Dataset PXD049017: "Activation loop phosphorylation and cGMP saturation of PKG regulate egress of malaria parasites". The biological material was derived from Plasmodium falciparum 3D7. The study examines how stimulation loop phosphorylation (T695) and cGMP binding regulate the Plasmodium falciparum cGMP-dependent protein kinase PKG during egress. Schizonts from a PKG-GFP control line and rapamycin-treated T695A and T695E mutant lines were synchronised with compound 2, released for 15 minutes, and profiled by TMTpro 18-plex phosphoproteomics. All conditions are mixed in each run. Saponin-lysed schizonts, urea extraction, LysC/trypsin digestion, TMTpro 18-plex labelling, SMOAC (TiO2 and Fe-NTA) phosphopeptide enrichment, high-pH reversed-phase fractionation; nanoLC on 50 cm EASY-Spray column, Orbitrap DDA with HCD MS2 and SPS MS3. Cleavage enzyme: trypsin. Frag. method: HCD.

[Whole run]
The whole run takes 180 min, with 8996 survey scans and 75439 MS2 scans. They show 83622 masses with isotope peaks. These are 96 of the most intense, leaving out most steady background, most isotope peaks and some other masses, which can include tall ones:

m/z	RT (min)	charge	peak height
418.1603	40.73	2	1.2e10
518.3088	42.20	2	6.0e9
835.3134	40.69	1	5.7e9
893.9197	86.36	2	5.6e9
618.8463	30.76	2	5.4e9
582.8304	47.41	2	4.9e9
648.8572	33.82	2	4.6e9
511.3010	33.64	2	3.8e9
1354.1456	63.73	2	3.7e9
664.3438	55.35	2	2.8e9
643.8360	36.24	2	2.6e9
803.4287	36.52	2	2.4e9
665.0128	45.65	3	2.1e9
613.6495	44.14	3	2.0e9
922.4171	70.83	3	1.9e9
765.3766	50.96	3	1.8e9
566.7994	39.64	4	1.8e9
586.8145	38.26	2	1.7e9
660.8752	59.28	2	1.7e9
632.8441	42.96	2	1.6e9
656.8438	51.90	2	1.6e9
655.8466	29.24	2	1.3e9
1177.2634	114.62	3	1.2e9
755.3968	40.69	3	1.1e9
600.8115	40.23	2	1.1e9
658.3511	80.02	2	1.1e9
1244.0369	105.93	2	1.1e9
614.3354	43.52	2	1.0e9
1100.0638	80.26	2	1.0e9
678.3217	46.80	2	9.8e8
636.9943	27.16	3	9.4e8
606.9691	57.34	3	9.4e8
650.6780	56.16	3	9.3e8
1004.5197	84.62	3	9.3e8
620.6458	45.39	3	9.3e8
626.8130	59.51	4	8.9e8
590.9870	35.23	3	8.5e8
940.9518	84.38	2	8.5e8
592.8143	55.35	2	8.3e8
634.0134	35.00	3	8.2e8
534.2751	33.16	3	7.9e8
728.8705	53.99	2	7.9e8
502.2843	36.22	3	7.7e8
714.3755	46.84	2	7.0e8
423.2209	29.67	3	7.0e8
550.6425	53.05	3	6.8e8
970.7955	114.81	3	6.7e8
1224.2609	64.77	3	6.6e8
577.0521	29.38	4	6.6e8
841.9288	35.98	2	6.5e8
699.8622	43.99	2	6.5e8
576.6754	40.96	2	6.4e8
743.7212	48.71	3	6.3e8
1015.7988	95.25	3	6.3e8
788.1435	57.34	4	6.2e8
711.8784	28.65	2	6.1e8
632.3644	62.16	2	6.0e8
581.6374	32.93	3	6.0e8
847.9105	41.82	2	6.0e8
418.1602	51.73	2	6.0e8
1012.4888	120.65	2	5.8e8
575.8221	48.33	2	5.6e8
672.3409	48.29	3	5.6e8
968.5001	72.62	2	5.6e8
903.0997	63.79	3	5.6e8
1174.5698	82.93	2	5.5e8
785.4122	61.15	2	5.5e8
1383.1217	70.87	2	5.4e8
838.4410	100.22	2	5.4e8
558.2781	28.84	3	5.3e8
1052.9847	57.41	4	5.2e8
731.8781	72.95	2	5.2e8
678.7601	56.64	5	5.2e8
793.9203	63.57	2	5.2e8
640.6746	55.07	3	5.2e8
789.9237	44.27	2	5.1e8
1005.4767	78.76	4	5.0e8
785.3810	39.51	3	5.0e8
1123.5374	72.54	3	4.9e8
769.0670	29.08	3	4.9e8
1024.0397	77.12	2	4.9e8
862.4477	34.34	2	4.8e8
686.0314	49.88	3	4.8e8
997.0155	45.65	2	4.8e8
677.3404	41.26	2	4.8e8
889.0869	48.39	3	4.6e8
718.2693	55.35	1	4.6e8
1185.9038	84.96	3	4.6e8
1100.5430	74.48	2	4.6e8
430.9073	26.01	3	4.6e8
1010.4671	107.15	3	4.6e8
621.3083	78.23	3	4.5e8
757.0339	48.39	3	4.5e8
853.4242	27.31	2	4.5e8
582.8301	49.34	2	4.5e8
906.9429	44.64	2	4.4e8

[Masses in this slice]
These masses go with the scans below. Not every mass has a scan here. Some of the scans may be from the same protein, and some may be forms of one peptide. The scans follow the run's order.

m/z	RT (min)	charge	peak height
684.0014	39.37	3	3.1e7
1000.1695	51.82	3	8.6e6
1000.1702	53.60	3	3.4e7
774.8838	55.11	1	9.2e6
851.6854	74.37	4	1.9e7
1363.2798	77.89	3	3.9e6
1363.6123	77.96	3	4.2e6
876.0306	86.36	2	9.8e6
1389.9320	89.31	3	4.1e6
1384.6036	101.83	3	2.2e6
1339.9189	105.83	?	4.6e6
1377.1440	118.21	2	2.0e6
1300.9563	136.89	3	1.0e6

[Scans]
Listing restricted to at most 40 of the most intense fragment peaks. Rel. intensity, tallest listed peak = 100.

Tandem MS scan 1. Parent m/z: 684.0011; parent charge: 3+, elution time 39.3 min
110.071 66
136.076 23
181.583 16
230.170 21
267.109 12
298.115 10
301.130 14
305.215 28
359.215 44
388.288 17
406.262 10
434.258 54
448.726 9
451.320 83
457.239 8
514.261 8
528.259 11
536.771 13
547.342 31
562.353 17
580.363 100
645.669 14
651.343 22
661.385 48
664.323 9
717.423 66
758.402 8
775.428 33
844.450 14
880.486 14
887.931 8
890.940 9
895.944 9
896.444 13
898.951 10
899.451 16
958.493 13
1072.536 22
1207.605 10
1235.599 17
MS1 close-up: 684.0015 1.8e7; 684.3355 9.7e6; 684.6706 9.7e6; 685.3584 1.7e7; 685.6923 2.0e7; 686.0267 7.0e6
Possible sequences:
* [TMTpro]-ELNNS[Phospho]NNYHEK[TMTpro]: 0.99
Protein: Oocyst rupture protein 1, putative (PF3D7_1146600, Q8IHQ2)
Peaks accounted for:
110.071  immonium H
136.076  immonium Y
267.109  int. HE
301.130  int. YH
305.215  intact tag
359.215  y3++
406.262  a1
434.258  b1
451.320  y1
547.342  b2
562.353  y2-H2O
580.363  y2
651.343  precursor-H3PO4+++
661.385  b3
717.423  y3
758.402  b4-NH3
775.428  b4
844.450  b5-H3PO4
880.486  y4
958.493  b6-H3PO4
1072.536  b7-H3PO4
1235.599  b8-H3PO4

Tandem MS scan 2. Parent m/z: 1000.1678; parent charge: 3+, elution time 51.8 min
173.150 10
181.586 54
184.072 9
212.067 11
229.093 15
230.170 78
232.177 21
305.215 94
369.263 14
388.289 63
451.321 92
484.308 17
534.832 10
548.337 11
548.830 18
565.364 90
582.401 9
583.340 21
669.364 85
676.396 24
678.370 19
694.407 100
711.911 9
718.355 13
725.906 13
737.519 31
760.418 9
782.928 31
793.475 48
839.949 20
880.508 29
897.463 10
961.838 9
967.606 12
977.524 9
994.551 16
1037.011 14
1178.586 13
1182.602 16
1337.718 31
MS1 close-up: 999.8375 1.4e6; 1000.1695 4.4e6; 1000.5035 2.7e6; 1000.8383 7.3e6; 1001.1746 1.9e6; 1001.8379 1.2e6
Possible sequences:
* [TMTpro]-K[TMTpro]TEES[Phospho]GDLNNNNNSVENK[TMTpro]: 0.99
Protein: Oocyst rupture protein 1, putative (PF3D7_1146600, Q8IHQ2)
Peaks accounted for:
229.093  int. NN
305.215  intact tag
369.263  b1++
451.321  y1
484.308  b3++
548.337  y2-NH3
548.830  b4++
565.364  y2
583.340  b5-H3PO4++
669.364  b7-H3PO4++
676.396  y3-H2O
694.407  y3
718.355  b7++
725.906  b8-H3PO4++
737.519  b1
782.928  b9-H3PO4++
793.475  y4
839.949  b10-H3PO4++
880.508  y5
967.606  b3
977.524  y6-NH3
994.551  y6
1337.718  b7-H3PO4

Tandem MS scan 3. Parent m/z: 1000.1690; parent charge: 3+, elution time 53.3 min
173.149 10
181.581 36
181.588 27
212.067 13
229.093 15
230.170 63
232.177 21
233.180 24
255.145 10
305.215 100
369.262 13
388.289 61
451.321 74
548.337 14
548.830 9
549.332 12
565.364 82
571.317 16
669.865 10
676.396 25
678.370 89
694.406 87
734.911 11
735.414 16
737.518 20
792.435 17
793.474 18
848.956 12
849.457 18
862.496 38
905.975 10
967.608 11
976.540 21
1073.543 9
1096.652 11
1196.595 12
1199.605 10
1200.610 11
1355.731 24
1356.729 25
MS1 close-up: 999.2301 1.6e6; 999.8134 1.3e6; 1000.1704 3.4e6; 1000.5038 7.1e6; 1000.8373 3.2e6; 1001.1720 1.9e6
The same precursor as scan 2, but 2 min later. A modification may sit on another residue here, which would move the fragments between the two sites. Recurring here: that scan's b1, b1++, b3, b4++, y1, y2, y3 and y4.
Possible sequences:
* [TMTpro]-K[TMTpro]TEESGDLNNNNNS[Phospho]VENK[TMTpro]: 0.99
Protein: Oocyst rupture protein 1, putative (PF3D7_1146600, Q8IHQ2)
Peaks accounted for:
229.093  int. NN
305.215  intact tag
369.262  b1++
451.321  y1
548.337  y2-NH3
548.830  b4++
549.332  b4++ M+1
565.364  y2
676.396  y3-H2O
678.370  b7++
694.406  y3
734.911  b8++
735.414  b8++ M+1
737.518  b1
793.474  y4
848.956  b10++
849.457  b10++ M+1
862.496  y5-H3PO4
905.975  b11++
967.608  b3
976.540  y6-H3PO4
1096.652  b4
1355.731  b7
1356.729  b7 M+1

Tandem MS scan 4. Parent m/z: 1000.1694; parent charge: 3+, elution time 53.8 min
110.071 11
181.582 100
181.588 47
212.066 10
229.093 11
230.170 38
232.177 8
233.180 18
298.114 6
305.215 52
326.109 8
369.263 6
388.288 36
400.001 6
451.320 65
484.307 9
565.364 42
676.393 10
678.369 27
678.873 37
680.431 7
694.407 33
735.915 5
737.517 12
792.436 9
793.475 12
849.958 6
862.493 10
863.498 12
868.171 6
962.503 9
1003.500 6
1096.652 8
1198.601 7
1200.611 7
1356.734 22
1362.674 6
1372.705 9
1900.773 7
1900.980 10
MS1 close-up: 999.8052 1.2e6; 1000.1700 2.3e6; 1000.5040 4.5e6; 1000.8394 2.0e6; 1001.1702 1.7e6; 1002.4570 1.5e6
Same precursor as scan 3 and at about the same time. Shared peaks include that scan's b1, b1++, b4, b7++, y1, y2, y3 and y4.
Possible sequences:
* [TMTpro]-K[TMTpro]TEESGDLNNNNNS[Phospho]VENK[TMTpro]: 0.99
Protein: Oocyst rupture protein 1, putative (PF3D7_1146600, Q8IHQ2)
Peaks accounted for:
305.215  intact tag
369.263  b1++
451.320  y1
484.307  b3++
565.364  y2
676.393  y3-H2O
678.369  b7++
678.873  b7++ M+1
694.407  y3
737.517  b1
793.475  y4
862.493  y5-H3PO4
1096.652  b4

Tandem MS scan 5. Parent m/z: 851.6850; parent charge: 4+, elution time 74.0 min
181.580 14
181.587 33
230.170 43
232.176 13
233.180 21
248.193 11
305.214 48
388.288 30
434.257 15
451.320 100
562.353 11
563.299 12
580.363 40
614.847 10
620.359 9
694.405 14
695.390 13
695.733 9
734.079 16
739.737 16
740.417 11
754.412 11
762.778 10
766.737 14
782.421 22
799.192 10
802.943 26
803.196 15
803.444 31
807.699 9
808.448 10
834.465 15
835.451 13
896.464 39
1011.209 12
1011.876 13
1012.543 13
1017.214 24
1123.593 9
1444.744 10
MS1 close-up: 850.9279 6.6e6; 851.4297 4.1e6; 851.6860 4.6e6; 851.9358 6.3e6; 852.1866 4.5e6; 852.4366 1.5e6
Possible sequences:
* [TMTpro]-EEK[TMTpro]YS[Phospho]K[TMTpro]ES[Phospho]INNINSDEK[TMTpro]: 0.60
* [TMTpro]-EEK[TMTpro]Y[Phospho]SK[TMTpro]ES[Phospho]INNINSDEK[TMTpro]: 0.20
* [TMTpro]-EEK[TMTpro]Y[Phospho]S[Phospho]K[TMTpro]ESINNINSDEK[TMTpro]: 0.20
Protein: Oocyst rupture protein 1, putative (PF3D7_1146600, Q8IHQ2)
Fragments explained for the first candidate:
305.214  intact tag
434.257  b1
451.320  y1
562.353  y2-H2O
563.299  b2
580.363  y2
695.390  y3
782.421  y4
896.464  y5
1123.593  y7

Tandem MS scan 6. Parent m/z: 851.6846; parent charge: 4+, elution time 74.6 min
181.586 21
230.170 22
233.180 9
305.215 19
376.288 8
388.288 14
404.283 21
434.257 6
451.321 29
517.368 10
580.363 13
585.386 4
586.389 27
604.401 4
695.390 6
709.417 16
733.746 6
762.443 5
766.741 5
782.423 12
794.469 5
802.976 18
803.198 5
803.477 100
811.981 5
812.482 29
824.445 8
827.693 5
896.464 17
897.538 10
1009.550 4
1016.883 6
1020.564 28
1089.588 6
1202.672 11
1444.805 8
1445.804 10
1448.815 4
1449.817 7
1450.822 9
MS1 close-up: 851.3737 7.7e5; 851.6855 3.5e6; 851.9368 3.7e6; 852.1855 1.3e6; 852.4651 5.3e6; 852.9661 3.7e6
Possible sequences:
* [TMTpro]-EEK[TMTpro]YS[Phospho]K[TMTpro]ES[Phospho]INNINSDEK[TMTpro]: 0.50
* [TMTpro]-EEK[TMTpro]Y[Phospho]SK[TMTpro]ES[Phospho]INNINSDEK[TMTpro]: 0.20
* [TMTpro]-EEK[TMTpro]Y[Phospho]S[Phospho]K[TMTpro]ESINNINSDEK[TMTpro]: 0.20
Protein: Oocyst rupture protein 1, putative (PF3D7_1146600, Q8IHQ2)
Fragments explained for the first candidate:
305.215  intact tag
434.257  b1
451.321  y1
580.363  y2
695.390  y3
782.423  y4
896.464  y5
1009.550  y6

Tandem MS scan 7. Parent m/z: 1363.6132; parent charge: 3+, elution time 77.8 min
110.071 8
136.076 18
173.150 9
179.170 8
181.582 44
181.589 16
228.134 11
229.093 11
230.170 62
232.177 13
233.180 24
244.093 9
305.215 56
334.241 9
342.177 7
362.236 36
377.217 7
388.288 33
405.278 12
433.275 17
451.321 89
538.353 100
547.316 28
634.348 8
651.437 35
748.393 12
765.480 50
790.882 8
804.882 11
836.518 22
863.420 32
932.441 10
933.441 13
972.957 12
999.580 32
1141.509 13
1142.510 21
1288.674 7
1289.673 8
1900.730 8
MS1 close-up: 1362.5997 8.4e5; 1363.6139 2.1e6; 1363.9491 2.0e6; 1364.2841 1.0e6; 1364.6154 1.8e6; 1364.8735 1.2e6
Possible sequences:
* [TMTpro]-GANSNDSQRNYNFS[Phospho]EM[Oxidation]NNINESSDYANLSK[TMTpro] at M+1: 0.35
* [TMTpro]-GANSNDS[Phospho]QRNYNFSEM[Oxidation]NNINESSDYANLSK[TMTpro] at M+1: 0.30
* [TMTpro]-GANSNDSQRNY[Phospho]NFSEM[Oxidation]NNINESSDYANLSK[TMTpro] at M+1: 0.10
Protein: Oocyst rupture protein 1, putative (PF3D7_1146600, Q8IHQ2), if the peptide is right
Fragments explained for the first candidate:
136.076  immonium Y
228.134  int. NI
229.093  int. NN
244.093  int. NE
305.215  intact tag
334.241  a1
342.177  int. NNI
362.236  b1
405.278  a2
433.275  b2
451.321  y1
538.353  y2
547.316  b3
634.348  b4
651.437  y3
748.393  b5
765.480  y4
836.518  y5
863.420  b6
932.441  b7-H2O
933.441  b7-H2O M+1
999.580  y6
1288.674  y9
1289.673  y9 M+1

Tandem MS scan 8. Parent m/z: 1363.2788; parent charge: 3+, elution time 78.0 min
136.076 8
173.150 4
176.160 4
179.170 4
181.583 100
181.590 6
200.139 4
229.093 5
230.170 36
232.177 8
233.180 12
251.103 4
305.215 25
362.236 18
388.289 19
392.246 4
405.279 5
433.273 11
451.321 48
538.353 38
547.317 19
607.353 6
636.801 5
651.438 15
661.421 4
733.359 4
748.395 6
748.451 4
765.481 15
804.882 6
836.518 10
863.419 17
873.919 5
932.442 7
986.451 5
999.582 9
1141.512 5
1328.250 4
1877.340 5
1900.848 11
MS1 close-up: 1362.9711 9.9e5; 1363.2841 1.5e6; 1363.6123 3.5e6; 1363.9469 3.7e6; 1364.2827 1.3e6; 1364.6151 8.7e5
Possible sequences:
* [TMTpro]-GANSNDSQRNYNFSEM[Oxidation]NNINESS[Phospho]DYANLSK[TMTpro]: 0.30
* [TMTpro]-GANSNDSQRNYNFSEM[Oxidation]NNINES[Phospho]SDYANLSK[TMTpro]: 0.25
* [TMTpro]-GANSNDS[Phospho]QRNYNFSEM[Oxidation]NNINESSDYANLSK[TMTpro]: 0.15
* [TMTpro]-GANSNDSQRNYNFS[Phospho]EM[Oxidation]NNINESSDYANLSK[TMTpro]: 0.15
Protein: Oocyst rupture protein 1, putative (PF3D7_1146600, Q8IHQ2)
Fragments explained for the first candidate:
136.076  immonium Y
229.093  int. NN
305.215  intact tag
362.236  b1
405.279  a2
433.273  b2
451.321  y1
538.353  y2
547.317  b3
651.438  y3
748.395  b5
748.451  y4-NH3
765.481  y4
836.518  y5
863.419  b6
932.442  b7-H2O
986.451  b15-NH3++
999.582  y6

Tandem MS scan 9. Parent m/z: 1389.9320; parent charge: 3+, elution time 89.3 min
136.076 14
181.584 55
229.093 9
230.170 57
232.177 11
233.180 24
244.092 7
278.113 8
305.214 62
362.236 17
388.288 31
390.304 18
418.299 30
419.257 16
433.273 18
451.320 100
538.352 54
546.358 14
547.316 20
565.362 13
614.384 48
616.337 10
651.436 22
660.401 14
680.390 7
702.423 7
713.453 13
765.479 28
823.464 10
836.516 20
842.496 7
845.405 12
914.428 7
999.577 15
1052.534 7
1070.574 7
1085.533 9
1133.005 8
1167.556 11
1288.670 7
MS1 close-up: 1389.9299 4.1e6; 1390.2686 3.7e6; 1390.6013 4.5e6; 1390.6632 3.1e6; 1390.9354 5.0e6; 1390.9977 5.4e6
Possible sequences:
* [TMTpro]-GANS[Phospho]NDSQRNYNFS[Phospho]EM[Oxidation]NNINESSDYANLSK[TMTpro]: 0.40
* [TMTpro]-GANS[Phospho]NDS[Phospho]QRNYNFSEM[Oxidation]NNINESSDYANLSK[TMTpro]: 0.25
* [TMTpro]-GANS[Phospho]NDSQRNY[Phospho]NFSEM[Oxidation]NNINESSDYANLSK[TMTpro]: 0.15
Protein: Oocyst rupture protein 1, putative (PF3D7_1146600, Q8IHQ2), if the peptide is right
Fragments explained for the first candidate:
136.076  immonium Y
305.214  intact tag
362.236  b1
433.273  b2
451.320  y1
538.352  y2
547.316  b3
616.337  b4-H3PO4
651.436  y3
765.479  y4
836.516  y5
845.405  b6-H3PO4
999.577  y6
1288.670  y9

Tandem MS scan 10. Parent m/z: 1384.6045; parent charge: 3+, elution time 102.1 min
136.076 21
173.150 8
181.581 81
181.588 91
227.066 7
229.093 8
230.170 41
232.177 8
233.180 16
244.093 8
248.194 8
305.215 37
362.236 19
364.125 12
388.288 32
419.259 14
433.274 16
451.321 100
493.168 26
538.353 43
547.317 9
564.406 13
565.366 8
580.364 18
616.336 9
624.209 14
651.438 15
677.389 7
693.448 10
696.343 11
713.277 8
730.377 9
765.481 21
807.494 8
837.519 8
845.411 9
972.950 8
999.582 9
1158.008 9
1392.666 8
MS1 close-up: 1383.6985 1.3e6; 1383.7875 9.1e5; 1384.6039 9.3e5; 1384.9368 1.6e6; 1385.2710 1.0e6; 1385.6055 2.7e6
Possible sequences:
* [TMTpro]-GANS[Phospho]NDSQRNYNFSEMNNINESS[Phospho]DYANLSK[TMTpro]: 0.20
* [TMTpro]-GANS[Phospho]NDSQRNYNFSEMNNINES[Phospho]SDYANLSK[TMTpro]: 0.20
* [TMTpro]-GANS[Phospho]NDS[Phospho]QRNYNFSEMNNINESSDYANLSK[TMTpro]: 0.10
* [TMTpro]-GANS[Phospho]NDSQRNYNFS[Phospho]EMNNINESSDYANLSK[TMTpro]: 0.10
Protein: Oocyst rupture protein 1, putative (PF3D7_1146600, Q8IHQ2), if the peptide is right
Fragments explained for the first candidate:
136.076  immonium Y
305.215  intact tag
362.236  b1
433.274  b2
451.321  y1
538.353  y2
547.317  b3
616.336  b4-H3PO4
651.438  y3
730.377  b5-H3PO4
765.481  y4
845.411  b6-H3PO4
999.582  y6

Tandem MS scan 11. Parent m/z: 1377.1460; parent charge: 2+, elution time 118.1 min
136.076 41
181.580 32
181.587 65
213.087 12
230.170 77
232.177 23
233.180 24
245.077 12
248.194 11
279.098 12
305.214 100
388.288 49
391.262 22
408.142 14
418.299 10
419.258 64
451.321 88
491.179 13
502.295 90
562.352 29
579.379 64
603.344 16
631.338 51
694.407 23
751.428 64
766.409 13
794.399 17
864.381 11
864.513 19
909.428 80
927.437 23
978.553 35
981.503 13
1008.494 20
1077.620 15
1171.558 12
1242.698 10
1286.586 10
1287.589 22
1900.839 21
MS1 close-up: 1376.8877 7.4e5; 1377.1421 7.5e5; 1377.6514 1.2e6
Possible sequences:
* [TMTpro]-NT[Phospho]EYDVYDEYVNLGDQK[TMTpro]: 0.99
Protein: Oocyst rupture protein 1, putative (PF3D7_1146600, Q8IHQ2)
Peaks accounted for:
136.076  immonium Y
245.077  int. DE
279.098  int. YD
305.214  intact tag
391.262  a1
408.142  int. EYD
419.258  b1
451.321  y1
502.295  b2-H3PO4
562.352  y2-NH3
579.379  y2
631.338  b3-H3PO4
694.407  y3
751.428  y4
794.399  b4-H3PO4
864.513  y5
909.428  b5-H3PO4
978.553  y6
1008.494  b6-H3PO4
1077.620  y7
1171.558  b7-H3PO4
1286.586  b8-H3PO4

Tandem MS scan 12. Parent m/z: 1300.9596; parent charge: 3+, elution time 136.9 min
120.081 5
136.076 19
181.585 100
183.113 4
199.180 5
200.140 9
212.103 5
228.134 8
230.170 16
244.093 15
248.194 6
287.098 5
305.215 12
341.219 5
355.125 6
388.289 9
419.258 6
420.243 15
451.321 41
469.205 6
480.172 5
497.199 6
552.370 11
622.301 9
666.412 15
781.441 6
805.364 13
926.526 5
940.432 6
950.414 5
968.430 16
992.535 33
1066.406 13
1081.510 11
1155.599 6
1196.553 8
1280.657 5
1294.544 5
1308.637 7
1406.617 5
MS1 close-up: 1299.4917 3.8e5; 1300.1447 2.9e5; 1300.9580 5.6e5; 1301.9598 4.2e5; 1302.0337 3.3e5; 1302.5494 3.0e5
Possible sequences:
* [TMTpro]-DSDS[Phospho]NYINLINNGNILIDQENYPNDNTK[TMTpro] at M+2: 0.50
* [TMTpro]-DSDS[Phospho]NYINLINN[Deamidated]GNILIDQENYPNDNTK[TMTpro] at M+1: 0.25
Protein: Oocyst rupture protein 1, putative (PF3D7_1146600, Q8IHQ2), if the peptide is right
Fragments explained for the first candidate:
136.076  immonium Y
200.140  int. IN-CO
212.103  int. PN
228.134  int. IN
244.093  int. DQ
305.215  intact tag
341.219  int. INL
420.243  b1
451.321  y1
552.370  y2
622.301  b3
666.412  y3
781.441  y4
805.364  b5-H3PO4
968.430  b6-H3PO4
992.535  y6
1066.406  b6
1081.510  b7-H3PO4
1155.599  y7
1308.637  b9-H3PO4
1406.617  b9

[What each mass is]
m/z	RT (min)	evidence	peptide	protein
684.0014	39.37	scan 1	[TMTpro]-ELNNS[Phospho]NNYHEK[TMTpro]	Oocyst rupture protein 1, putative (Q8IHQ2)
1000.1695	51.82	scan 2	[TMTpro]-K[TMTpro]TEES[Phospho]GDLNNNNNSVENK[TMTpro]	Oocyst rupture protein 1, putative (Q8IHQ2)
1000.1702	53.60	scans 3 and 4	[TMTpro]-K[TMTpro]TEESGDLNNNNNS[Phospho]VENK[TMTpro]	Oocyst rupture protein 1, putative (Q8IHQ2)
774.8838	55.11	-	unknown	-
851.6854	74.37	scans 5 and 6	[TMTpro]-EEK[TMTpro]YS[Phospho]K[TMTpro]ES[Phospho]INNINSDEK[TMTpro] (site uncertain)	Oocyst rupture protein 1, putative (Q8IHQ2)
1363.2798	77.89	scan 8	[TMTpro]-GANSNDSQRNYNFSEM[Oxidation]NNINESS[Phospho]DYANLSK[TMTpro] (site uncertain)	Oocyst rupture protein 1, putative (Q8IHQ2)
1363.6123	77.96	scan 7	[TMTpro]-GANSNDSQRNYNFS[Phospho]EM[Oxidation]NNINESSDYANLSK[TMTpro] at M+1 (only a guess)	Oocyst rupture protein 1, putative (Q8IHQ2), if the peptide is right
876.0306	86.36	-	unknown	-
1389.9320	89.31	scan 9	[TMTpro]-GANS[Phospho]NDSQRNYNFS[Phospho]EM[Oxidation]NNINESSDYANLSK[TMTpro] (only a guess)	Oocyst rupture protein 1, putative (Q8IHQ2), if the peptide is right
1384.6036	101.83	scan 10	[TMTpro]-GANS[Phospho]NDSQRNYNFSEMNNINESS[Phospho]DYANLSK[TMTpro] (only a guess)	Oocyst rupture protein 1, putative (Q8IHQ2), if the peptide is right
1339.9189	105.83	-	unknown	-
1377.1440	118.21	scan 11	[TMTpro]-NT[Phospho]EYDVYDEYVNLGDQK[TMTpro]	Oocyst rupture protein 1, putative (Q8IHQ2)
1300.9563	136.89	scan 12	[TMTpro]-DSDS[Phospho]NYINLINNGNILIDQENYPNDNTK[TMTpro] at M+2 (only a guess)	Oocyst rupture protein 1, putative (Q8IHQ2), if the peptide is right

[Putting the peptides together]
- Scans 1, 2, 3, 4, 5, 6, 8 and 11: 5 peptides of Oocyst rupture protein 1, putative (PF3D7_1146600, Q8IHQ2). These scans cover residues 527-543, 1048-1094, 1221-1231 and 1238-1255 of its 1301 residues. Scans 7, 9, 10 and 12 may belong here too.